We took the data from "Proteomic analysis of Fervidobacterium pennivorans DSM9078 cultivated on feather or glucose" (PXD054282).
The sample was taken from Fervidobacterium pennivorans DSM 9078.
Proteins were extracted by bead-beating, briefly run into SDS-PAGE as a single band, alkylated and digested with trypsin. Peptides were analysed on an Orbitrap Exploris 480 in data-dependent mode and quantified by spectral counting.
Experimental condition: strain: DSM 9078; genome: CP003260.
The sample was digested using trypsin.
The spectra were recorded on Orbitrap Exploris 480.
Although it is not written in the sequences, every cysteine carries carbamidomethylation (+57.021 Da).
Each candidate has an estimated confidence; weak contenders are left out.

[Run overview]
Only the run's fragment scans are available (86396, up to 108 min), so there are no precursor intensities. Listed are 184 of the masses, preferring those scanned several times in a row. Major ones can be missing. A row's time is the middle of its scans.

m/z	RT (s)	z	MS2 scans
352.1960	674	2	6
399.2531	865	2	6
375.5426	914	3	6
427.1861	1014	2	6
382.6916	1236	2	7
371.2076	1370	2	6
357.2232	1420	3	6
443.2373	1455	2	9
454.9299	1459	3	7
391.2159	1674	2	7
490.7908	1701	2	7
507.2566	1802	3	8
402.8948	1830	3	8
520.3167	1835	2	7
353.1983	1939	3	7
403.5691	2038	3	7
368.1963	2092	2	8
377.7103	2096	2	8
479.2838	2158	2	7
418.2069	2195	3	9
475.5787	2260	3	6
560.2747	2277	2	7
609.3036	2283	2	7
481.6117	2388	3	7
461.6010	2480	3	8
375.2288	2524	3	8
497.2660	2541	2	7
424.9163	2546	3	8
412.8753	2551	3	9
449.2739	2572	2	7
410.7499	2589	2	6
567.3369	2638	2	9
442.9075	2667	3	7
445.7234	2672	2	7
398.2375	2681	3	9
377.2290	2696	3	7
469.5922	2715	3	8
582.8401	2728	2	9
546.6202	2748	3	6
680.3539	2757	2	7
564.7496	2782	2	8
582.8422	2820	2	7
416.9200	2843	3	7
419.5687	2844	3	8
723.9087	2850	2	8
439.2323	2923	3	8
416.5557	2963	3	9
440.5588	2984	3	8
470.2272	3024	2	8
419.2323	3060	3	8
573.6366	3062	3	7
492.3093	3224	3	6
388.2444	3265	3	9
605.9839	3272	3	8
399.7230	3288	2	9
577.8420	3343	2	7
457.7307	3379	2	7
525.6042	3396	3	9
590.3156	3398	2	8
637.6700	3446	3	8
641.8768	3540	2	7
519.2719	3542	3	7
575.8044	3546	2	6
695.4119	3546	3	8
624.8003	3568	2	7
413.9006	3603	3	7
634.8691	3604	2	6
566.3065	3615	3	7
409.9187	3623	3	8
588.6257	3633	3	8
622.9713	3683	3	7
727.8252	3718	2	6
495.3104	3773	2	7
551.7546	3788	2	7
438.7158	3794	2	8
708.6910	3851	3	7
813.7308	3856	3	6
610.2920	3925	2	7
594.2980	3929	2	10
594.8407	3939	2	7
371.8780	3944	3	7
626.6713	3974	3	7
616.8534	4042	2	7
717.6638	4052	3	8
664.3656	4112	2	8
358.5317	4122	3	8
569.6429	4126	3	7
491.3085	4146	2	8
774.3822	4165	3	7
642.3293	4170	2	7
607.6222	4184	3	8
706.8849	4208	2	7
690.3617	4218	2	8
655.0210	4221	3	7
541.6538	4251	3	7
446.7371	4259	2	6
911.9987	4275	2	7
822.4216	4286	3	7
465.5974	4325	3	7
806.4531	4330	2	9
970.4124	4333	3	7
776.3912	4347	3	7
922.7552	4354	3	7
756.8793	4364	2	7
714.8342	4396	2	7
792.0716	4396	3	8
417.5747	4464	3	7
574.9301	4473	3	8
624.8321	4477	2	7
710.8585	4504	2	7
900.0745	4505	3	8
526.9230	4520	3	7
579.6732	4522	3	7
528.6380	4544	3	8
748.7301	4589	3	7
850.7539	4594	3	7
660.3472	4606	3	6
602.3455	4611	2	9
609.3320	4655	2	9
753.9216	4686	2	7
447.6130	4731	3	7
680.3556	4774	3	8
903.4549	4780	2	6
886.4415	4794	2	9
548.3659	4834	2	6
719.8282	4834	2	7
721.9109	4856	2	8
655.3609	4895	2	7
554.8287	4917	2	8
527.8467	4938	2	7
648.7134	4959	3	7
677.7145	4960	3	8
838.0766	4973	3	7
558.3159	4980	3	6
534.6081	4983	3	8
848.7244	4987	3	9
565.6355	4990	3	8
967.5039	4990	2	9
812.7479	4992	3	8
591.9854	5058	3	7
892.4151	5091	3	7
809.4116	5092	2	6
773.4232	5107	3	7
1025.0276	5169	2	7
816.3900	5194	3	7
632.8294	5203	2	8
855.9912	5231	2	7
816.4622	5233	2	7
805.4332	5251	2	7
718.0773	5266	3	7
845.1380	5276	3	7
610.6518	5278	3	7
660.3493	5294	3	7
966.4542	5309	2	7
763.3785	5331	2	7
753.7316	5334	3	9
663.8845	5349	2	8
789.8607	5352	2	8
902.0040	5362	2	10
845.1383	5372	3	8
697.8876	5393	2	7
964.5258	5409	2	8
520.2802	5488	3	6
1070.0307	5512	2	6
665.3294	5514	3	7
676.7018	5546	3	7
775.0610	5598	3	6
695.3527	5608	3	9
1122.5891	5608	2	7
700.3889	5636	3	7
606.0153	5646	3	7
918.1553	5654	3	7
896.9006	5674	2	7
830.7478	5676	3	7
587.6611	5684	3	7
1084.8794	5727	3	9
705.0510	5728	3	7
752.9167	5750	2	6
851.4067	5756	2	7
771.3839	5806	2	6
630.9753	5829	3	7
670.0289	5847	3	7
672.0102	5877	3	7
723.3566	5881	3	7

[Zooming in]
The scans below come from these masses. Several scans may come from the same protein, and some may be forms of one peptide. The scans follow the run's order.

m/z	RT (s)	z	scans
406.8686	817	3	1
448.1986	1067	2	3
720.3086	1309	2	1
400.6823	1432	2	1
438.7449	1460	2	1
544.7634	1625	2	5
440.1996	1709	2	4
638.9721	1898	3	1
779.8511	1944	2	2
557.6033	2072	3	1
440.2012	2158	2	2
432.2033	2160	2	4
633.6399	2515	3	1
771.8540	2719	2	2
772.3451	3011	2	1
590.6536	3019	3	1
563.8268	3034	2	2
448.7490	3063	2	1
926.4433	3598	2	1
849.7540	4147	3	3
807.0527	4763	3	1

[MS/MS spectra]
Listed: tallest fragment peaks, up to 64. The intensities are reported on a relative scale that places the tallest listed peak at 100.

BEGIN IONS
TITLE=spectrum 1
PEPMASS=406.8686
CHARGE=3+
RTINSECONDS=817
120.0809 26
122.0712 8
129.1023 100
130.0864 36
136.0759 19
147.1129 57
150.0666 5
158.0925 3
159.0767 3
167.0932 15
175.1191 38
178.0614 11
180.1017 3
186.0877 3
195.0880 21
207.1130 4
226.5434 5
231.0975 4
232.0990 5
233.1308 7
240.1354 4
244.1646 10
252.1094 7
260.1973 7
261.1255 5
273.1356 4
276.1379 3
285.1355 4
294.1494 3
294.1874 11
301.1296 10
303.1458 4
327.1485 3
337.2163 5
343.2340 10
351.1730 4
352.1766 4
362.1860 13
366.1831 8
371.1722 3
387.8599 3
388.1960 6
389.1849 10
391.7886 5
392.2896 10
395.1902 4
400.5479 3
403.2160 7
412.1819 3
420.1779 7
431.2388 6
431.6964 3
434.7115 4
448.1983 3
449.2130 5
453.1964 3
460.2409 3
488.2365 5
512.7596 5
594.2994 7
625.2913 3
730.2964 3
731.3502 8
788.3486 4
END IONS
Match: GHGVHHYHFK
How sure: 99%
Could also be: none found
Matched peaks: 120.0809 -> imm(F) | 129.1023 -> y1-H2O | 130.0864 -> y1-NH3 | 136.0759 -> imm(Y) | 147.1129 -> y1 | 167.0932 -> a2 | 195.0880 -> b2 | 252.1094 -> b3 | 351.1730 -> b4 | 366.1831 -> y5^2 | 387.8599 -> y9^3 | 431.2388 -> y3 | 434.7115 -> y6^2 | 448.1983 -> int. YHF | 460.2409 -> a5 | 488.2365 -> b5 | 512.7596 -> y8^2 | 594.2994 -> y4 | 625.2913 -> b6 | 731.3502 -> y5 | 788.3486 -> b7

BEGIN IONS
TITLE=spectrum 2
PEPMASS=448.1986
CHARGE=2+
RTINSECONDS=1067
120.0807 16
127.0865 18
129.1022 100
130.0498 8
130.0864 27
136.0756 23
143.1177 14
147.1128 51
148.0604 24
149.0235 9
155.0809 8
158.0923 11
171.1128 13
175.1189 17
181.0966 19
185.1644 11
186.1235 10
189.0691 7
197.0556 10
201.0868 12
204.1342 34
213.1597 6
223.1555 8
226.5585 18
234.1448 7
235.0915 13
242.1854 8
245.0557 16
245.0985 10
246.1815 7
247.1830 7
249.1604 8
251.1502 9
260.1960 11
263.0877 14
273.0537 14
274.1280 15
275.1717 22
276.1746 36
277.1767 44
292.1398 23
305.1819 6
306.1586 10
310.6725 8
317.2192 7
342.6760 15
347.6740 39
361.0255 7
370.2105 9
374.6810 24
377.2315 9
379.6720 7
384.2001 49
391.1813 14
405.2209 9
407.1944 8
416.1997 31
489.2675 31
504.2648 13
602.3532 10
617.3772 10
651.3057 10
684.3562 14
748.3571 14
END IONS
Match: M(+15.99)PM(+15.99)LKDE
How sure: 90%
Could also be: none found
Matched peaks: 130.0498 -> y1-H2O | 148.0604 -> y1 | 181.0966 -> b2-CH4SO | 245.0985 -> b2 | 263.0877 -> y2 | 374.6810 -> y6^2 | 391.1813 -> y3 | 416.1997 -> p-CH4SO^2 | 504.2648 -> y4 | 651.3057 -> y5 | 684.3562 -> y6-CH4SO | 748.3571 -> y6
Likely also present: GPHLPSTGK/2 at m/z 447.25, with 147.1128 -> y1 | 155.0809 -> b2 | 204.1342 -> y2 | 292.1398 -> b3 | 305.1819 -> y3 | 489.2675 -> y5 | 602.3532 -> y6

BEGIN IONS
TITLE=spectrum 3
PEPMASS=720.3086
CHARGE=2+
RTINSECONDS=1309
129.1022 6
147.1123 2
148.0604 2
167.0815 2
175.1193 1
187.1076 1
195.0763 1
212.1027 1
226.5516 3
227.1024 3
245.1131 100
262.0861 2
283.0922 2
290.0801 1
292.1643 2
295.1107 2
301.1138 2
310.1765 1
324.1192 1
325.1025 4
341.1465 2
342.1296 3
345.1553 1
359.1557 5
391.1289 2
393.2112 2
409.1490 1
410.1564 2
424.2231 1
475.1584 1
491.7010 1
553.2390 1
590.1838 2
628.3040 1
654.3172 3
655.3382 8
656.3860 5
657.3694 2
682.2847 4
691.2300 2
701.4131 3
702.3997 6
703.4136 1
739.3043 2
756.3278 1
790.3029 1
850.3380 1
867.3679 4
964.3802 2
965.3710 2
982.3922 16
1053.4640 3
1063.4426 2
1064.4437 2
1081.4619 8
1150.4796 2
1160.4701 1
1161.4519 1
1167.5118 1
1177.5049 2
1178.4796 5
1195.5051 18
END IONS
Match: KYTCEGQDVNPE
How sure: 99%
Could also be: none found
Matched peaks: 148.0604 -> y1 | 212.1027 -> int. NP | 227.1024 -> y2-H2O | 245.1131 -> y2 | 262.0861 -> int. TC | 290.0801 -> int. CE | 292.1643 -> b2 | 301.1138 -> int. GQD | 341.1465 -> y3-H2O | 342.1296 -> y3-NH3 | 359.1557 -> y3 | 391.1289 -> int. TCE | 393.2112 -> b3 | 475.1584 -> int. CEGQ | 491.7010 -> b8^2 | 553.2390 -> b4 | 682.2847 -> b5 | 739.3043 -> b6 | 850.3380 -> b7-NH3 | 867.3679 -> b7 | 964.3802 -> b8-H2O | 965.3710 -> b8-NH3 | 982.3922 -> b8 | 1053.4640 -> a9 | 1063.4426 -> b9-H2O | 1064.4437 -> b9-NH3 | 1081.4619 -> b9 | 1167.5118 -> a10 | 1177.5049 -> b10-H2O | 1178.4796 -> b10-NH3 | 1195.5051 -> b10

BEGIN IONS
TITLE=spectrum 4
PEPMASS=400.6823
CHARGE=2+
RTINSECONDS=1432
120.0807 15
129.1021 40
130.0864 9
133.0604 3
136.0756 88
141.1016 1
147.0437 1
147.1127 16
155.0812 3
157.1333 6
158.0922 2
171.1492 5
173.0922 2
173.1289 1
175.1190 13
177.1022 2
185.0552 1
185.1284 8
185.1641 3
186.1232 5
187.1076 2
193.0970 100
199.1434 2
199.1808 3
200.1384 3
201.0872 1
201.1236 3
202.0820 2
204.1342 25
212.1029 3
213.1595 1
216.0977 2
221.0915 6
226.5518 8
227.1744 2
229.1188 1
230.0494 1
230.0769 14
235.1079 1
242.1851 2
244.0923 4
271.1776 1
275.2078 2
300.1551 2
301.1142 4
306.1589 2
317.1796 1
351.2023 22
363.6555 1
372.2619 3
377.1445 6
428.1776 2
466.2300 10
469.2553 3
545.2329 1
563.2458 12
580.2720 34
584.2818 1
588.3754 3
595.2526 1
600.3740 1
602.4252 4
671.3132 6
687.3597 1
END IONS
Match: GYNDFGK
How sure: 98%
Could also be: none found
Matched peaks: 120.0807 -> imm(F) | 129.1021 -> y1-H2O | 130.0864 -> y1-NH3 | 136.0756 -> imm(Y) | 147.1127 -> y1 | 186.1232 -> y2-H2O | 187.1076 -> y2-NH3 | 193.0970 -> a2 | 202.0820 -> int. ND-CO | 204.1342 -> y2 | 221.0915 -> b2 | 230.0769 -> int. ND | 351.2023 -> y3 | 363.6555 -> y6-NH3^2 | 377.1445 -> int. NDF | 466.2300 -> y4 | 563.2458 -> y5-NH3 | 580.2720 -> y5

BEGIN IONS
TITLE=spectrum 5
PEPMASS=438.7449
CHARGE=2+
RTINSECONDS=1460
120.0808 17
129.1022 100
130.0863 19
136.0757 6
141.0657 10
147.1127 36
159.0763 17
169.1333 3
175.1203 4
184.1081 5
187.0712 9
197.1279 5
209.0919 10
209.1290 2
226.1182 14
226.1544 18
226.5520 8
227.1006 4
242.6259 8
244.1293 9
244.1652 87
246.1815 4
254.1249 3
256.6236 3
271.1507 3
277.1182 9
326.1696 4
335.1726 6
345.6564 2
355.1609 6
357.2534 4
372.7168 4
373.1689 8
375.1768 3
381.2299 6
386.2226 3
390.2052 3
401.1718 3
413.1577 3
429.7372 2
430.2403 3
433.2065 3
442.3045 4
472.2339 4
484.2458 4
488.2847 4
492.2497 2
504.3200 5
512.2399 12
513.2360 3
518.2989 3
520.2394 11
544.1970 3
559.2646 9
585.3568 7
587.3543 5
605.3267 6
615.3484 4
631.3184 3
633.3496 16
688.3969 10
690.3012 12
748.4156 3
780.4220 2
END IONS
Match: DKEFIPK
How sure: 99%
Could also be: none found
Matched peaks: 120.0808 -> imm(F) | 129.1022 -> y1-H2O | 130.0863 -> y1-NH3 | 147.1127 -> y1 | 226.1182 -> b2-H2O | 226.1544 -> y2-H2O | 227.1006 -> b2-NH3 | 244.1293 -> b2 | 244.1652 -> y2 | 277.1182 -> int. EF | 355.1609 -> b3-H2O | 357.2534 -> y3 | 372.7168 -> y6-NH3^2 | 373.1689 -> b3 | 381.2299 -> y6^2 | 429.7372 -> p-H2O^2 | 504.3200 -> y4 | 518.2989 -> int. KEFI | 520.2394 -> b4 | 615.3484 -> y5-H2O | 633.3496 -> y5

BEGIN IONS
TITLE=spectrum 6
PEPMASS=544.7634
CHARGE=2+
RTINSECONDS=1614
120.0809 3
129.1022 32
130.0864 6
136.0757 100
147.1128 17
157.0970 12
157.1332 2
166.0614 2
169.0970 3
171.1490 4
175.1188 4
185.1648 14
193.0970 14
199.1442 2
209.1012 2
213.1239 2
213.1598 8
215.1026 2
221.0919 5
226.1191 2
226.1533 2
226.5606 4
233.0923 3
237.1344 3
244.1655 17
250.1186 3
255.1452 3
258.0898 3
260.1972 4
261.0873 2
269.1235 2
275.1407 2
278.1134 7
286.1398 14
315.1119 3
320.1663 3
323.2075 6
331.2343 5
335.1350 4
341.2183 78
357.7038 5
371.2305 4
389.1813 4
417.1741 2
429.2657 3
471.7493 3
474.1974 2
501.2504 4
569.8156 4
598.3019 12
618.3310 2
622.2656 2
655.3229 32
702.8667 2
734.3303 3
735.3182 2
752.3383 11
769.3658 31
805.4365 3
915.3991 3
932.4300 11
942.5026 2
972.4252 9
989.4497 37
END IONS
Match: VGYNGPCPPK
How sure: 99%
Could also be: none found
Matched peaks: 129.1022 -> a2 | 130.0864 -> y1-NH3 | 136.0757 -> imm(Y) | 147.1128 -> y1 | 157.0970 -> b2 | 193.0970 -> int. GY-CO | 221.0919 -> int. GY | 226.1533 -> y2-H2O | 244.1655 -> y2 | 250.1186 -> int. YN-CO | 258.0898 -> int. PC | 269.1235 -> int. NGP | 278.1134 -> int. YN | 315.1119 -> int. GPC | 323.2075 -> y3-H2O | 335.1350 -> int. GYN | 341.2183 -> y3 | 417.1741 -> b4-NH3 | 474.1974 -> b5-NH3 | 501.2504 -> y4 | 598.3019 -> y5 | 655.3229 -> y6 | 752.3383 -> y7-NH3 | 769.3658 -> y7 | 915.3991 -> y8-NH3 | 932.4300 -> y8 | 972.4252 -> y9-NH3 | 989.4497 -> y9

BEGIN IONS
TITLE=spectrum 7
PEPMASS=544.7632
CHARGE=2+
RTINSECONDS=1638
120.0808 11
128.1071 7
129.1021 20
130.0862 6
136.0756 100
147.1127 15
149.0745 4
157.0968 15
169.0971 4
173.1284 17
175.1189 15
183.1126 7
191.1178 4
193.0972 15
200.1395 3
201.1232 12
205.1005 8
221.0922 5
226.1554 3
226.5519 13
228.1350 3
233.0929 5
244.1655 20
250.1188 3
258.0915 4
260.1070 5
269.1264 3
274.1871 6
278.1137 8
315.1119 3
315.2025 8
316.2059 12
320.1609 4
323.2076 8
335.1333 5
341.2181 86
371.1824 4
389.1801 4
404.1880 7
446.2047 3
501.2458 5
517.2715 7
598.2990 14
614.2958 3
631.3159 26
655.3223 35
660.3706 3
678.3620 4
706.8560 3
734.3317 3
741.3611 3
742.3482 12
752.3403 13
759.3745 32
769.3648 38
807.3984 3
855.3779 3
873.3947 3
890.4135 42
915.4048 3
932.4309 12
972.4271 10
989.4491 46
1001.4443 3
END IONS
The same precursor as scan 6 and at about the same time. Recurring here: that scan's y2, y3, y4, y5, y6, y7, y8 and y9.
Match: VGYNGPCPPK
How sure: 99%
Could also be: none found
Matched peaks: 129.1021 -> a2 | 130.0862 -> y1-NH3 | 136.0756 -> imm(Y) | 147.1127 -> y1 | 157.0968 -> b2 | 193.0972 -> int. GY-CO | 221.0922 -> int. GY | 226.1554 -> y2-H2O | 244.1655 -> y2 | 250.1188 -> int. YN-CO | 258.0915 -> int. PC | 269.1264 -> int. NGP | 278.1137 -> int. YN | 315.1119 -> int. GPC | 320.1609 -> b3 | 323.2076 -> y3-H2O | 335.1333 -> int. GYN | 341.2181 -> y3 | 501.2458 -> y4 | 598.2990 -> y5 | 655.3223 -> y6 | 752.3403 -> y7-NH3 | 769.3648 -> y7 | 915.4048 -> y8-NH3 | 932.4309 -> y8 | 972.4271 -> y9-NH3 | 989.4491 -> y9

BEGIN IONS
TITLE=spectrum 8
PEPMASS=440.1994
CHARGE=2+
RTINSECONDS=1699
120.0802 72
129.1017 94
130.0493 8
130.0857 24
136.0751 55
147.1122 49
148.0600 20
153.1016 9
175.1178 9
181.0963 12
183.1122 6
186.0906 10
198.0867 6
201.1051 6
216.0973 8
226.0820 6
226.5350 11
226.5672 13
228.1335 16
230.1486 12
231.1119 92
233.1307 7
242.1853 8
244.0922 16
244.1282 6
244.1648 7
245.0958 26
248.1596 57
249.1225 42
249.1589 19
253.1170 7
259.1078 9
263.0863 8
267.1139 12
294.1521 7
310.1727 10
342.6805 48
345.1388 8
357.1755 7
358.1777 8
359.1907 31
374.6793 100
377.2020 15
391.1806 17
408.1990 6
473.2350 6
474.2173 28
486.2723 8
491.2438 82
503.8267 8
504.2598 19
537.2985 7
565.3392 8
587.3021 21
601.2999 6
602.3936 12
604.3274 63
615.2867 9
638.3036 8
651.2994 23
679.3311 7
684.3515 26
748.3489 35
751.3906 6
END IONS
Against scan 2, the neutral mass is about 16.00 Da lighter. The peaks in common include scan 2's y1, y2, y3, y4, y5, y6 and y6^2.
Match: MPM(+15.99)LKDE
How sure: 99%
Could also be: none found
Matched peaks: 130.0493 -> y1-H2O | 148.0600 -> y1 | 201.1051 -> a2 | 263.0863 -> y2 | 342.6805 -> y6-CH4SO^2 | 374.6793 -> y6^2 | 391.1806 -> y3 | 408.1990 -> p-CH4SO^2 | 504.2598 -> y4 | 587.3021 -> y5-CH4SO | 651.2994 -> y5 | 684.3515 -> y6-CH4SO | 748.3489 -> y6

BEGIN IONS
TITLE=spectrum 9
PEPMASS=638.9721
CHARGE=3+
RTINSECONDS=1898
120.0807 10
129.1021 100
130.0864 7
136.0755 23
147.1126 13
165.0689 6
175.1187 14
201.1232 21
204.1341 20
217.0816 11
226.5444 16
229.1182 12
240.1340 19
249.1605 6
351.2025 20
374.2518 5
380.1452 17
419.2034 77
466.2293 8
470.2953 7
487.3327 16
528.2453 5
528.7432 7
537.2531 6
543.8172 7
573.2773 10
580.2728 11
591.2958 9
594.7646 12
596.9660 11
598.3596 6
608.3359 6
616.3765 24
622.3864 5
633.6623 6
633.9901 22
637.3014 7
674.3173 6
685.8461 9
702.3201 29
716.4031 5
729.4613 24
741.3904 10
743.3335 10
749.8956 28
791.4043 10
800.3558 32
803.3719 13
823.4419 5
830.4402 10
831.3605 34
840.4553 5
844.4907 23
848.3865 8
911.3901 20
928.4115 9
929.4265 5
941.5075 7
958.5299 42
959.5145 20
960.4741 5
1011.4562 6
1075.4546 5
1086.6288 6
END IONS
Relative to scan 4, this peptide measures about 1114.54 Da heavier. The peaks in common include that scan's y1, y2, y3, y4 and y5.
Match: VEKLQNGAM(+15.99)QGYNDFGK
How sure: 99%
Could also be: none found
Matched peaks: 120.0807 -> imm(F) | 129.1021 -> y1-H2O | 130.0864 -> y1-NH3 | 136.0755 -> imm(Y) | 147.1126 -> y1 | 201.1232 -> a2 | 204.1341 -> y2 | 229.1182 -> b2 | 351.2025 -> y3 | 466.2293 -> y4 | 470.2953 -> b4 | 580.2728 -> y5 | 598.3596 -> b5 | 743.3335 -> y6 | 800.3558 -> y7 | 840.4553 -> b8 | 911.3901 -> y8-NH3 | 928.4115 -> y8 | 1011.4562 -> y9-CH4SO | 1075.4546 -> y9

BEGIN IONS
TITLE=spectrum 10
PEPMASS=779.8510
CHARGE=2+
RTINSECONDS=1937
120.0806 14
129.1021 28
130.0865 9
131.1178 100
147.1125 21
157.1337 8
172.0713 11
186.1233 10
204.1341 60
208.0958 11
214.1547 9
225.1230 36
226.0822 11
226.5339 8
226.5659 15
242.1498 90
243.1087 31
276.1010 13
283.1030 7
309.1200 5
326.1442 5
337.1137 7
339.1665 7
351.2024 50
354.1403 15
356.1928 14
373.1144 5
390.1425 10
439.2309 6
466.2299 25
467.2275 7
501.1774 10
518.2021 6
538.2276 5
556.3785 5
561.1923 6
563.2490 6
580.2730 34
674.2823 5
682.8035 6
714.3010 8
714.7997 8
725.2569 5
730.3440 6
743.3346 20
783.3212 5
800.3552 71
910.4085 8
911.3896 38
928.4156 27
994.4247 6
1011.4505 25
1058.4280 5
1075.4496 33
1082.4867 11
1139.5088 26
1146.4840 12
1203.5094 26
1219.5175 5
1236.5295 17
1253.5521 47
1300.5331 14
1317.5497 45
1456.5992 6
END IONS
Relative to scan 9, the neutral mass is about 356.21 Da lighter. The peaks in common include scan 9's y2, y3, y4, y5, y6, y7, y8 and y9. Moved by the same mass: scan 9's b5 to 242.1498 (b2 here).
Match: LQNGAM(+15.99)QGYNDFGK
How sure: 99%
Could also be: none found
Matched peaks: 120.0806 -> imm(F) | 129.1021 -> y1-H2O | 130.0865 -> y1-NH3 | 147.1125 -> y1 | 172.0713 -> int. NG | 186.1233 -> y2-H2O | 204.1341 -> y2 | 214.1547 -> a2 | 225.1230 -> b2-NH3 | 242.1498 -> b2 | 243.1087 -> int. QN | 276.1010 -> int. M(+15.99)Q | 339.1665 -> b3-NH3 | 351.2024 -> y3 | 356.1928 -> b3 | 390.1425 -> int. NGAM(+15.99) | 466.2299 -> y4 | 467.2275 -> b5-NH3 | 538.2276 -> y9^2 | 563.2490 -> y5-NH3 | 580.2730 -> y5 | 714.3010 -> y13-H2O^2 | 714.7997 -> y13-NH3^2 | 743.3346 -> y6 | 800.3552 -> y7 | 910.4085 -> y8-H2O | 911.3896 -> y8-NH3 | 928.4156 -> y8 | 1011.4505 -> y9-CH4SO | 1058.4280 -> y9-NH3 | 1075.4496 -> y9 | 1082.4867 -> y10-CH4SO | 1139.5088 -> y11-CH4SO | 1146.4840 -> y10 | 1203.5094 -> y11 | 1253.5521 -> y12-CH4SO | 1300.5331 -> y12-NH3 | 1317.5497 -> y12

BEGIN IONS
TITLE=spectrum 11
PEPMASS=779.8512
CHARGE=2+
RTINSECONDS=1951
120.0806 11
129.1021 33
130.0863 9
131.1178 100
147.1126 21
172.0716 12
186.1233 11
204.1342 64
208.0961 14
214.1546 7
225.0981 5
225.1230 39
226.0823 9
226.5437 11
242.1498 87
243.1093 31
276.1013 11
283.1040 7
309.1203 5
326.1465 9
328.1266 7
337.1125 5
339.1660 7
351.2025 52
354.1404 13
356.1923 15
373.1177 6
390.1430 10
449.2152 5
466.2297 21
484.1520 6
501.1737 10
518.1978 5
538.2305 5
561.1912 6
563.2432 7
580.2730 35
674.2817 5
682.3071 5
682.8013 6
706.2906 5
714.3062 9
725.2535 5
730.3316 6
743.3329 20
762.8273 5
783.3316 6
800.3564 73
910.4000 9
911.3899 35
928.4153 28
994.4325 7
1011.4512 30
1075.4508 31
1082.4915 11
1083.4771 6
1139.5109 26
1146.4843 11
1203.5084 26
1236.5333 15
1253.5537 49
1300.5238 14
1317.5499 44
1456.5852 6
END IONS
Same precursor as scan 10 and at about the same time. Shared peaks include scan 10's y6, y7, y8, y9, y9^2, y10, y11 and y12.
Match: LQNGAM(+15.99)QGYNDFGK
How sure: 99%
Could also be: none found
Matched peaks: 120.0806 -> imm(F) | 129.1021 -> y1-H2O | 130.0863 -> y1-NH3 | 147.1126 -> y1 | 172.0716 -> int. NG | 186.1233 -> y2-H2O | 204.1342 -> y2 | 214.1546 -> a2 | 225.1230 -> b2-NH3 | 242.1498 -> b2 | 243.1093 -> int. QN | 276.1013 -> int. M(+15.99)Q | 339.1660 -> b3-NH3 | 351.2025 -> y3 | 356.1923 -> b3 | 390.1430 -> int. NGAM(+15.99) | 466.2297 -> y4 | 538.2305 -> y9^2 | 563.2432 -> y5-NH3 | 580.2730 -> y5 | 714.3062 -> y13-H2O^2 | 743.3329 -> y6 | 783.3316 -> y7-NH3 | 800.3564 -> y7 | 910.4000 -> y8-H2O | 911.3899 -> y8-NH3 | 928.4153 -> y8 | 1011.4512 -> y9-CH4SO | 1075.4508 -> y9 | 1082.4915 -> y10-CH4SO | 1139.5109 -> y11-CH4SO | 1146.4843 -> y10 | 1203.5084 -> y11 | 1253.5537 -> y12-CH4SO | 1300.5238 -> y12-NH3 | 1317.5499 -> y12

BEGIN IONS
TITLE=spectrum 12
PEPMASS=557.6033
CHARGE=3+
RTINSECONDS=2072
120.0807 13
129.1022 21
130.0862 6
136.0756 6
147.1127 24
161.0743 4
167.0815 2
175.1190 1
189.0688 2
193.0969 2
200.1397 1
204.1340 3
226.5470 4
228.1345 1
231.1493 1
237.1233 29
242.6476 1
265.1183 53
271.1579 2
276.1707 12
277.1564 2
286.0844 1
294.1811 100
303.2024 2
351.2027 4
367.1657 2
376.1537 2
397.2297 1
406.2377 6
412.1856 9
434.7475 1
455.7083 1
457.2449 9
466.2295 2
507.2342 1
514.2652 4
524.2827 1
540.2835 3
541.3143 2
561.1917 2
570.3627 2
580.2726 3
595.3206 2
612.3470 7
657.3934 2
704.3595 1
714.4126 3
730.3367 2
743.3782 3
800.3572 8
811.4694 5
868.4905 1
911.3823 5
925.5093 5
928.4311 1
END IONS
Compared with scan 4, this peptide measures about 870.44 Da heavier. Recurring here: that scan's y1, y2, y3, y4 and y5.
Match: KLQNGAMQGYNDFGK
How sure: 99%
Could also be: none found
Matched peaks: 120.0807 -> imm(F) | 129.1022 -> y1-H2O | 130.0862 -> y1-NH3 | 136.0756 -> imm(Y) | 147.1127 -> y1 | 204.1340 -> y2 | 242.6476 -> b4^2 | 271.1579 -> b5^2 | 351.2027 -> y3 | 455.7083 -> y8-H2O^2 | 466.2295 -> y4 | 524.2827 -> b5-NH3 | 541.3143 -> b5 | 580.2726 -> y5 | 595.3206 -> b6-NH3 | 612.3470 -> b6 | 800.3572 -> y7 | 911.3823 -> y8-NH3

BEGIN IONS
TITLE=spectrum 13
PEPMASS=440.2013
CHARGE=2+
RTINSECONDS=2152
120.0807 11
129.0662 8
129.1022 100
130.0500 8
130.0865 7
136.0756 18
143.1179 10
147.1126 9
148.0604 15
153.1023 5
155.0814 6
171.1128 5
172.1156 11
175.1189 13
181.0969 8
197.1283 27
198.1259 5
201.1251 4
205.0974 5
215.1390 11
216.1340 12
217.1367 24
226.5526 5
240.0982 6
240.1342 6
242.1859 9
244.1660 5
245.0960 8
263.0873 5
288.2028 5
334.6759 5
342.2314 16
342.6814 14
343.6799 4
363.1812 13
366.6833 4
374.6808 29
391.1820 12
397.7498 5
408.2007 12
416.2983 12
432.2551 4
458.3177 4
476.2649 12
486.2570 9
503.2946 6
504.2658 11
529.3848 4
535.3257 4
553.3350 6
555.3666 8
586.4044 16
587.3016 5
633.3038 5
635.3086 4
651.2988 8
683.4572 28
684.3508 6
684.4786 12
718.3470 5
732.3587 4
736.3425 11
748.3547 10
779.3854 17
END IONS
Match: M(+15.99)PMLKDE
How sure: 50%
Could also be: MPM(+15.99)LKDE (40%)
Matched peaks under the best match: 130.0500 -> y1-H2O | 148.0604 -> y1 | 181.0969 -> b2-CH4SO | 245.0960 -> b2 | 263.0873 -> y2 | 366.6833 -> y6^2 | 391.1820 -> y3 | 408.2007 -> p-CH4SO^2 | 486.2570 -> y4-H2O | 504.2658 -> y4 | 635.3086 -> y5 | 732.3587 -> y6

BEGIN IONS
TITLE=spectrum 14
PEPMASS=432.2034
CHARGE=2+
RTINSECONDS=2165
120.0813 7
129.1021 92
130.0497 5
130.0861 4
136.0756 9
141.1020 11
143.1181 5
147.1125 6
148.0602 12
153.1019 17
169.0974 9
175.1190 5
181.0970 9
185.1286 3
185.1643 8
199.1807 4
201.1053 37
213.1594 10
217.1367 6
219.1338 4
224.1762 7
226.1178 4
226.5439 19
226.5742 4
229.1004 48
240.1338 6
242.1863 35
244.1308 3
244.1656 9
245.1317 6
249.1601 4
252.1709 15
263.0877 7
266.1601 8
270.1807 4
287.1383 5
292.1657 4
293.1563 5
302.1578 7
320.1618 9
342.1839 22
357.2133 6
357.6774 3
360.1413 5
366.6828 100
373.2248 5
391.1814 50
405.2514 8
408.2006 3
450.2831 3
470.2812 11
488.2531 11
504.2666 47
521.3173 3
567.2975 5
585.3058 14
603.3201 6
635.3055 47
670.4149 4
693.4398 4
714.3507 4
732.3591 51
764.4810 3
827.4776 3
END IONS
Against scan 8, this peptide measures about 15.99 Da lighter. Shared peaks include scan 8's y1, y2, y3 and y4. Moved by the same mass, divided by the ion's charge: that scan's y5 to 635.3055, y6 to 732.3591, y6^2 to 366.6828.
Match: MPMLKDE
How sure: 99%
Could also be: none found
Matched peaks: 130.0497 -> y1-H2O | 148.0602 -> y1 | 201.1053 -> a2 | 217.1367 -> int. ML-CO | 229.1004 -> b2 | 242.1863 -> int. LK | 244.1308 -> int. KD | 245.1317 -> int. ML | 263.0877 -> y2 | 342.1839 -> int. PML | 357.2133 -> int. LKD | 357.6774 -> y6-H2O^2 | 360.1413 -> b3 | 366.6828 -> y6^2 | 373.2248 -> int. MLK | 391.1814 -> y3 | 470.2812 -> int. PMLK | 488.2531 -> int. MLKD | 504.2666 -> y4 | 585.3058 -> int. PMLKD | 635.3055 -> y5 | 714.3507 -> y6-H2O | 732.3591 -> y6

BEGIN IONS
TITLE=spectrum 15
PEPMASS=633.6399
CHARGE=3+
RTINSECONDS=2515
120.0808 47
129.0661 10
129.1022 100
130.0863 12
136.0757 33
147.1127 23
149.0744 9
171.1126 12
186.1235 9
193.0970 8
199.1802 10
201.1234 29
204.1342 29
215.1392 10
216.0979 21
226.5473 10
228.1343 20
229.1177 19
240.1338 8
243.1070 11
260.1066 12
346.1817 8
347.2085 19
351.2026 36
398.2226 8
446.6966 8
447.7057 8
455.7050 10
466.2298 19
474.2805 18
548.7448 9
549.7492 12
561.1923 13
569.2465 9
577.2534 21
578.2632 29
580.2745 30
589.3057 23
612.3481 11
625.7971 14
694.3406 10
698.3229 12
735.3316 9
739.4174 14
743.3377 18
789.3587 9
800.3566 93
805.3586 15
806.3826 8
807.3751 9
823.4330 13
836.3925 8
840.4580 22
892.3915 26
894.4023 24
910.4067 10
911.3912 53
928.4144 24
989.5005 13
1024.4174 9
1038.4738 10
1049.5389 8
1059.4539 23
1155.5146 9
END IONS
Against scan 9, the neutral mass is about 16.00 Da lighter. Shared peaks include scan 9's y1, y2, y3, y4, y5, y6, y7 and y8. Shifted by that mass: that scan's y9 to 1059.4539.
Match: VEKLQNGAMQGYNDFGK
How sure: 99%
Could also be: none found
Matched peaks: 120.0808 -> imm(F) | 129.0661 -> int. GA | 129.1022 -> y1-H2O | 130.0863 -> y1-NH3 | 136.0757 -> imm(Y) | 147.1127 -> y1 | 186.1235 -> y2-H2O | 201.1234 -> a2 | 204.1342 -> y2 | 229.1177 -> b2 | 243.1070 -> int. QN | 260.1066 -> int. MQ | 351.2026 -> y3 | 455.7050 -> y8-H2O^2 | 466.2298 -> y4 | 580.2745 -> y5 | 743.3377 -> y6 | 800.3566 -> y7 | 823.4330 -> b8-NH3 | 840.4580 -> b8 | 910.4067 -> y8-H2O | 911.3912 -> y8-NH3 | 928.4144 -> y8 | 1059.4539 -> y9

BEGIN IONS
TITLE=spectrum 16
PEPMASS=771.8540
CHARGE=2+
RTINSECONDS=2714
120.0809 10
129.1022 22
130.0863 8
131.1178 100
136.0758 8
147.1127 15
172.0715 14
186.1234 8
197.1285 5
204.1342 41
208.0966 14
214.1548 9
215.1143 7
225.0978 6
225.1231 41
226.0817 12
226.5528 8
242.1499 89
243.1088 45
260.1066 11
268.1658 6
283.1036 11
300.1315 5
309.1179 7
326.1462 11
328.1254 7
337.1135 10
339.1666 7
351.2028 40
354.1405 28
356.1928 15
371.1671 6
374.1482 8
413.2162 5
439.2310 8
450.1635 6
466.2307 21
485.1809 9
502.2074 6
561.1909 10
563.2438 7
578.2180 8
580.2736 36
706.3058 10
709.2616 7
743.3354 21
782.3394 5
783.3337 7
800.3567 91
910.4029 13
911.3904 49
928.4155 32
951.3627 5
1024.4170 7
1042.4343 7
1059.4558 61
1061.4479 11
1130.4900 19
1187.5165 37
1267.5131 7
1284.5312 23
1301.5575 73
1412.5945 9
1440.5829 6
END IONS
Relative to scan 10, this peptide measures about 15.99 Da lighter. The peaks in common include scan 10's b3, y1, y2, y3, y4, y5, y6 and y8. Shifted by that mass: that scan's y9 to 1059.4558, y10 to 1130.4900, y11 to 1187.5165, y12 to 1301.5575.
Match: LQNGAMQGYNDFGK
How sure: 99%
Could also be: none found
Matched peaks: 120.0809 -> imm(F) | 129.1022 -> y1-H2O | 130.0863 -> y1-NH3 | 136.0758 -> imm(Y) | 147.1127 -> y1 | 172.0715 -> int. NG | 186.1234 -> y2-H2O | 204.1342 -> y2 | 214.1548 -> a2 | 215.1143 -> int. QN-CO | 225.1231 -> b2-NH3 | 242.1499 -> b2 | 243.1088 -> int. QN | 260.1066 -> int. MQ | 300.1315 -> int. QNG | 339.1666 -> b3-NH3 | 351.2028 -> y3 | 356.1928 -> b3 | 371.1671 -> int. QNGA | 374.1482 -> int. NGAM | 413.2162 -> b4 | 450.1635 -> int. GYND | 466.2307 -> y4 | 563.2438 -> y5-NH3 | 580.2736 -> y5 | 706.3058 -> y13-H2O^2 | 743.3354 -> y6 | 782.3394 -> y7-H2O | 910.4029 -> y8-H2O | 911.3904 -> y8-NH3 | 928.4155 -> y8 | 1042.4343 -> y9-NH3 | 1059.4558 -> y9 | 1130.4900 -> y10 | 1187.5165 -> y11 | 1284.5312 -> y12-NH3 | 1301.5575 -> y12 | 1412.5945 -> y13-NH3

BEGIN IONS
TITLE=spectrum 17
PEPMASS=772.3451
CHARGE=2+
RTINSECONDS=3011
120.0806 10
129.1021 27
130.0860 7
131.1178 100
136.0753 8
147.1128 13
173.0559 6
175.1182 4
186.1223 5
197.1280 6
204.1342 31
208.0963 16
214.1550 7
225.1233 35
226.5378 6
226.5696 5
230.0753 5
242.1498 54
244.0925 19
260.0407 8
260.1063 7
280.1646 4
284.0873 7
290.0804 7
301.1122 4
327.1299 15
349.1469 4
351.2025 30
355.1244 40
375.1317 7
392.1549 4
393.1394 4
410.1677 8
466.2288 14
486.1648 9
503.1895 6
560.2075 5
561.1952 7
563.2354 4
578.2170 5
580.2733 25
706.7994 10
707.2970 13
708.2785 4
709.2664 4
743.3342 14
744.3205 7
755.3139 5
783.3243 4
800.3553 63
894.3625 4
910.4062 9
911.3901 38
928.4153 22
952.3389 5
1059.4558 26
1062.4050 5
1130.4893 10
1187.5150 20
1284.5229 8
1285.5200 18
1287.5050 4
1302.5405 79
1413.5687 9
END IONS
Compared with scan 16, this peptide measures about 0.98 Da heavier. The peaks in common include that scan's y3, y4, y5, y6, y8, y9, y10 and y11. Moved by the same mass: scan 16's y12 to 1302.5405.
Match: LQN(+0.98)GAMQGYNDFGK
How sure: 99%
Could also be: none found
Matched peaks: 120.0806 -> imm(F) | 129.1021 -> y1-H2O | 130.0860 -> y1-NH3 | 136.0753 -> imm(Y) | 147.1128 -> y1 | 173.0559 -> int. N(+0.98)G | 186.1223 -> y2-H2O | 204.1342 -> y2 | 214.1550 -> a2 | 225.1233 -> b2-NH3 | 230.0753 -> int. ND | 242.1498 -> b2 | 244.0925 -> int. QN(+0.98) | 260.1063 -> int. MQ | 301.1122 -> int. QN(+0.98)G | 351.2025 -> y3 | 375.1317 -> int. N(+0.98)GAM | 393.1394 -> int. YND | 466.2288 -> y4 | 580.2733 -> y5 | 706.7994 -> y13-H2O^2 | 707.2970 -> y13-NH3^2 | 743.3342 -> y6 | 783.3243 -> y7-NH3 | 800.3553 -> y7 | 910.4062 -> y8-H2O | 911.3901 -> y8-NH3 | 928.4153 -> y8 | 1059.4558 -> y9 | 1130.4893 -> y10 | 1187.5150 -> y11 | 1284.5229 -> y12-H2O | 1285.5200 -> y12-NH3 | 1302.5405 -> y12 | 1413.5687 -> y13-NH3

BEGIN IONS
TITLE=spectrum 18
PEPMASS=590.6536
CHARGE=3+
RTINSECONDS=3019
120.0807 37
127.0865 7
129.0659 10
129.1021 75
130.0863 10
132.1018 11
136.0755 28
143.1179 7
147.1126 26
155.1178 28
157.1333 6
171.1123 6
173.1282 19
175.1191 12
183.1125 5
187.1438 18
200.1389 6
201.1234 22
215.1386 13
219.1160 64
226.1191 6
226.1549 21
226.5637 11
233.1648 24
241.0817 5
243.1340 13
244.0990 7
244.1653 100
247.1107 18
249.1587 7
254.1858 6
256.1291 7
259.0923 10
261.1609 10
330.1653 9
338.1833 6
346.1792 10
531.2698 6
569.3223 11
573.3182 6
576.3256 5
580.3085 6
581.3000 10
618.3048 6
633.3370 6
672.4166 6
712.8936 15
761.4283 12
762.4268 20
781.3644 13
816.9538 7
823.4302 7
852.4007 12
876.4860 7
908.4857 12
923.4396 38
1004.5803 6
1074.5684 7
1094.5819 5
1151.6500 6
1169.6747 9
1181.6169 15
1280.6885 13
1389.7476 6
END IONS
Match: M(+15.99)VVSSVFKDKEFIPK
How sure: 99%
Could also be: none found
Matched peaks: 120.0807 -> imm(F) | 129.1021 -> y1-H2O | 130.0863 -> y1-NH3 | 147.1126 -> y1 | 183.1125 -> b2-CH4SO | 219.1160 -> a2 | 226.1549 -> y2-H2O | 244.1653 -> y2 | 247.1107 -> b2 | 346.1792 -> b3 | 569.3223 -> p-CH4SO^3 | 576.3256 -> y9^2 | 712.8936 -> y12^2 | 762.4268 -> y13^2 | 876.4860 -> y7 | 1004.5803 -> y8 | 1151.6500 -> y9

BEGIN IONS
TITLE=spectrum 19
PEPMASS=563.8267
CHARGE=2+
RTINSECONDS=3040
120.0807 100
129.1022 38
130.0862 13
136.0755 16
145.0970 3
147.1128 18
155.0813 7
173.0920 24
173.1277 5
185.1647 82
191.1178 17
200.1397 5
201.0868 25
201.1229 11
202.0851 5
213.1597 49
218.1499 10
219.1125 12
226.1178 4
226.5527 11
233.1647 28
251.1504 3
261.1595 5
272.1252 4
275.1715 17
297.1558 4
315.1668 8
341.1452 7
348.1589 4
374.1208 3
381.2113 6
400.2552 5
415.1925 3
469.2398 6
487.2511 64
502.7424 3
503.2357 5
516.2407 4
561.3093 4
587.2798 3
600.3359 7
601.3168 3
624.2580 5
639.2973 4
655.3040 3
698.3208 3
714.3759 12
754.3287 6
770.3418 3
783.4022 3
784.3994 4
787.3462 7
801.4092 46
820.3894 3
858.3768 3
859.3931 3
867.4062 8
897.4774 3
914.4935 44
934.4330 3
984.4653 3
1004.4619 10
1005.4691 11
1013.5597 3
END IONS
Match: LVISNIPDGAK
How sure: 99%
Could also be: none found
Matched peaks: 129.1022 -> y1-H2O | 130.0862 -> y1-NH3 | 147.1128 -> y1 | 185.1647 -> a2 | 200.1397 -> y2-H2O | 201.1229 -> y2-NH3 | 213.1597 -> b2 | 218.1499 -> y2 | 275.1715 -> y3 | 297.1558 -> int. ISN-H2O | 315.1668 -> int. ISN | 341.1452 -> int. PDGA | 469.2398 -> y5-H2O | 487.2511 -> y5 | 600.3359 -> y6 | 714.3759 -> y7 | 783.4022 -> y8-H2O | 801.4092 -> y8 | 914.4935 -> y9 | 1013.5597 -> y10

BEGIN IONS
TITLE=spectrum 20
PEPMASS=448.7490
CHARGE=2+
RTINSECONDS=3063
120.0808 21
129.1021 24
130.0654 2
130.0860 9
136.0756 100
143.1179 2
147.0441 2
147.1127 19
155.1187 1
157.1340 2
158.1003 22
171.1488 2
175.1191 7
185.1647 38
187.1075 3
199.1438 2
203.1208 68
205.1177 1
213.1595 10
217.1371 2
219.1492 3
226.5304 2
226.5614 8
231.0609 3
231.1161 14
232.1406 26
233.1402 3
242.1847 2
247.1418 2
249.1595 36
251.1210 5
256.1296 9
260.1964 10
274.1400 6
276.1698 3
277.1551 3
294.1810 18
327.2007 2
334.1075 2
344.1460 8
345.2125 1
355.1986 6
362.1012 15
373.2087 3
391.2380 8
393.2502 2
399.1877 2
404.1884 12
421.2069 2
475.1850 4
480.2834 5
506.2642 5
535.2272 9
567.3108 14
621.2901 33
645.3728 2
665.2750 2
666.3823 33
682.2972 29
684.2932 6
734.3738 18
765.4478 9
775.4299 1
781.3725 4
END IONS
Match: MVVSSVFK
How sure: 99%
Could also be: none found
Matched peaks: 120.0808 -> imm(F) | 129.1021 -> y1-H2O | 130.0860 -> y1-NH3 | 147.1127 -> y1 | 203.1208 -> a2 | 231.1161 -> b2 | 256.1296 -> int. VSS-H2O | 274.1400 -> int. VSS | 276.1698 -> y2-H2O | 277.1551 -> y2-NH3 | 294.1810 -> y2 | 373.2087 -> int. VVSS | 393.2502 -> y3 | 421.2069 -> int. SSVF | 480.2834 -> y4 | 567.3108 -> y5 | 666.3823 -> y6 | 765.4478 -> y7
Likely also present: YIDDMLK/2 at m/z 449.22, with 260.1964 -> y2 | 391.2380 -> y3 | 506.2642 -> y4 | 621.2901 -> y5 | 734.3738 -> y6

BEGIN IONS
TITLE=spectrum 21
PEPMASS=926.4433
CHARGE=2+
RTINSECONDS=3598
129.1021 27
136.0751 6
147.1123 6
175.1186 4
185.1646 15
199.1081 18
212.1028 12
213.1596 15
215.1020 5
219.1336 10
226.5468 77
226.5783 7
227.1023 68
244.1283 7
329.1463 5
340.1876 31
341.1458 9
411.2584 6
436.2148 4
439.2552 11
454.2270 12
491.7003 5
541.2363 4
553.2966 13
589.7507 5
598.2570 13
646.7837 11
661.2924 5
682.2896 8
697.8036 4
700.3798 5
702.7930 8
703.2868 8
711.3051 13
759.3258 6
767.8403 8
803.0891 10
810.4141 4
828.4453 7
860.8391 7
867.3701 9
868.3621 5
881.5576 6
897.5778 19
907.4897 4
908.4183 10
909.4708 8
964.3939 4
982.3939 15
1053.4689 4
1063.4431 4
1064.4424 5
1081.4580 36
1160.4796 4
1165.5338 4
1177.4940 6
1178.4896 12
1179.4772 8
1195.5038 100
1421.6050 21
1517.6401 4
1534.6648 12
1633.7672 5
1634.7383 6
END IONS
Against scan 3, the neutral mass is about 412.27 Da heavier. The peaks in common include scan 3's b5, b7, b8, b8^2, b9 and b10.
Match: KYTCEGQDVNPELVIS
How sure: 99%
Could also be: none found
Matched peaks: 136.0751 -> imm(Y) | 185.1646 -> int. LV-CO | 199.1081 -> int. PE-CO | 212.1028 -> int. NP | 213.1596 -> int. LV | 215.1020 -> int. DV | 219.1336 -> y2 | 227.1023 -> int. PE | 329.1463 -> int. DVN | 340.1876 -> int. PEL | 341.1458 -> int. NPE | 439.2552 -> int. PELV | 454.2270 -> int. NPEL | 491.7003 -> b8^2 | 541.2363 -> b9^2 | 589.7507 -> b10-NH3^2 | 598.2570 -> b10^2 | 646.7837 -> b11^2 | 682.2896 -> b5 | 702.7930 -> b12-NH3^2 | 711.3051 -> b12^2 | 759.3258 -> b13-NH3^2 | 767.8403 -> b13^2 | 867.3701 -> b7 | 964.3939 -> b8-H2O | 982.3939 -> b8 | 1053.4689 -> a9 | 1063.4431 -> b9-H2O | 1064.4424 -> b9-NH3 | 1081.4580 -> b9 | 1177.4940 -> b10-H2O | 1178.4896 -> b10-NH3 | 1195.5038 -> b10 | 1421.6050 -> b12 | 1517.6401 -> b13-NH3 | 1534.6648 -> b13 | 1633.7672 -> b14

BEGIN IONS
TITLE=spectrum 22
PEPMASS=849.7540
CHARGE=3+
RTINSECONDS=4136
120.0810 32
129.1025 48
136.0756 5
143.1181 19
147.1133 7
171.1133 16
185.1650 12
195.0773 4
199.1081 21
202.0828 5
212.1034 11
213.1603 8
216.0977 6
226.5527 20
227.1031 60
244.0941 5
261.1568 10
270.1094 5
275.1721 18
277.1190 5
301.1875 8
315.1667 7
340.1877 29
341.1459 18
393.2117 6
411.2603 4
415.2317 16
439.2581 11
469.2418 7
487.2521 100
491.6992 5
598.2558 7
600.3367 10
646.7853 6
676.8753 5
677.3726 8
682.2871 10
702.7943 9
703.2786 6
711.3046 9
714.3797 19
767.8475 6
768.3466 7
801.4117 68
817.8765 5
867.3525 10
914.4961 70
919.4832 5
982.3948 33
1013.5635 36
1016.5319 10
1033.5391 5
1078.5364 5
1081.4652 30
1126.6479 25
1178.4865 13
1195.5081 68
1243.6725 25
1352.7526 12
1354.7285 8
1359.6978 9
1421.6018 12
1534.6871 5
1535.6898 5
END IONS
Against scan 21, this peptide measures about 695.37 Da heavier. Shared peaks include that scan's b9, b10, b10^2, b11^2, b12, b12^2, b13 and b13^2. Moved by the same mass: scan 21's y2 to 914.4961 (y9 here).
Match: KYTCEGQDVNPELVISNIPDGAK
How sure: 99%
Could also be: none found
Matched peaks: 129.1025 -> y1-H2O | 136.0756 -> imm(Y) | 147.1133 -> y1 | 185.1650 -> int. LV-CO | 199.1081 -> int. PE-CO | 202.0828 -> int. SN | 212.1034 -> int. NP | 213.1603 -> int. LV | 216.0977 -> int. QD-CO | 227.1031 -> int. PE | 244.0941 -> int. QD | 270.1094 -> int. PDG | 275.1721 -> y3 | 315.1667 -> int. ISN | 340.1877 -> int. PEL | 341.1459 -> int. NPE | 393.2117 -> b3 | 439.2581 -> int. PELV | 469.2418 -> y5-H2O | 487.2521 -> y5 | 491.6992 -> b8^2 | 598.2558 -> b10^2 | 600.3367 -> y6 | 646.7853 -> b11^2 | 676.8753 -> y13^2 | 682.2871 -> b5 | 702.7943 -> b12-NH3^2 | 711.3046 -> b12^2 | 714.3797 -> y7 | 767.8475 -> b13^2 | 768.3466 -> b13^2 iso1 | 801.4117 -> y8 | 914.4961 -> y9 | 982.3948 -> b8 | 1013.5635 -> y10 | 1081.4652 -> b9 | 1126.6479 -> y11 | 1178.4865 -> b10-NH3 | 1195.5081 -> b10 | 1352.7526 -> y13 | 1421.6018 -> b12 | 1534.6871 -> b13 | 1535.6898 -> b13 iso1

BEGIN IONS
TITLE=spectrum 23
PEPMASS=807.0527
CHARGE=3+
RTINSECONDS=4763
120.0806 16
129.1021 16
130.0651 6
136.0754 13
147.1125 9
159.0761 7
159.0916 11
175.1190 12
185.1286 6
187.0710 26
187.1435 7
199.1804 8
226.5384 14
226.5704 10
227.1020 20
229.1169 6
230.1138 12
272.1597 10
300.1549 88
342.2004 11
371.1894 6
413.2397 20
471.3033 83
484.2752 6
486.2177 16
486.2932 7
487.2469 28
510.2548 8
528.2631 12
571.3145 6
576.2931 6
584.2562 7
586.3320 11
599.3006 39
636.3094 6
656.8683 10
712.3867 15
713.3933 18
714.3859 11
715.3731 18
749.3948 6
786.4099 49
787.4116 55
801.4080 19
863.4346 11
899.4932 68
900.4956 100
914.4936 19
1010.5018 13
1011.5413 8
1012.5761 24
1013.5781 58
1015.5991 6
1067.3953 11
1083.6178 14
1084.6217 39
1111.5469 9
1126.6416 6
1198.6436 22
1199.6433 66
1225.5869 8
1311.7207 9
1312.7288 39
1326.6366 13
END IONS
Against scan 22, this peptide measures about 128.10 Da lighter. The peaks in common include that scan's y1, y5, y7, y8, y9, y10 and y11. Moved by the same mass: scan 22's b10 to 1067.3953 (b9 here).
Match: YTCEGQDVNPELVISNIPDGAK
How sure: 90%
Could also be: none found
Matched peaks: 129.1021 -> y1-H2O | 136.0754 -> imm(Y) | 147.1125 -> y1 | 487.2469 -> y5 | 714.3859 -> y7 | 801.4080 -> y8 | 914.4936 -> y9 | 1013.5781 -> y10 | 1067.3953 -> b9 | 1126.6416 -> y11

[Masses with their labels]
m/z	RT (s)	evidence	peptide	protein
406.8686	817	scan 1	GHGVHHYHFK	Phospholipid-binding protein, PBP family (H9UAT1)
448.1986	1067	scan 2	M(+15.99)PM(+15.99)LKDE	hutU
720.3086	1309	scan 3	KYTCEGQDVNPE	Phospholipid-binding protein, PBP family (H9UAT1)
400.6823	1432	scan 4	GYNDFGK	Phospholipid-binding protein, PBP family (H9UAT1)
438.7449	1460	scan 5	DKEFIPK	Phospholipid-binding protein, PBP family (H9UAT1)
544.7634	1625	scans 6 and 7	VGYNGPCPPK	Phospholipid-binding protein, PBP family (H9UAT1)
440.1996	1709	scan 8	MPM(+15.99)LKDE	hutU
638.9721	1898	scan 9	VEKLQNGAM(+15.99)QGYNDFGK	Phospholipid-binding protein, PBP family (H9UAT1)
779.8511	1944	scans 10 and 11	LQNGAM(+15.99)QGYNDFGK	Phospholipid-binding protein, PBP family (H9UAT1)
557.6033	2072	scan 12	KLQNGAMQGYNDFGK	Phospholipid-binding protein, PBP family (H9UAT1)
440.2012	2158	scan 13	M(+15.99)PMLKDE (site uncertain)	hutU
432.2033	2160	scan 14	MPMLKDE	hutU
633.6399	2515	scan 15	VEKLQNGAMQGYNDFGK	Phospholipid-binding protein, PBP family (H9UAT1)
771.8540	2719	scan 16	LQNGAMQGYNDFGK	Phospholipid-binding protein, PBP family (H9UAT1)
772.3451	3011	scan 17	LQN(+0.98)GAMQGYNDFGK	Phospholipid-binding protein, PBP family (H9UAT1)
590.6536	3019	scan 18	M(+15.99)VVSSVFKDKEFIPK	Phospholipid-binding protein, PBP family (H9UAT1)
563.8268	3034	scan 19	LVISNIPDGAK	Phospholipid-binding protein, PBP family (H9UAT1)
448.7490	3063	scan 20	MVVSSVFK	Phospholipid-binding protein, PBP family (H9UAT1)
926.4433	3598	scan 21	KYTCEGQDVNPELVIS	Phospholipid-binding protein, PBP family (H9UAT1)
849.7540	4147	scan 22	KYTCEGQDVNPELVISNIPDGAK	Phospholipid-binding protein, PBP family (H9UAT1)
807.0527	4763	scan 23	YTCEGQDVNPELVISNIPDGAK	Phospholipid-binding protein, PBP family (H9UAT1)

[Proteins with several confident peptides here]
- Scans 1, 3, 4, 5, 6, 7, 9, 10, 11, 12, 15, 16, 17, 18, 19, 20, 21, 22 and 23: 14 peptides of Phospholipid-binding protein, PBP family (Ferpe_0486, H9UAT1). These scans cover residues 1-38 and 78-114 of its 154 residues.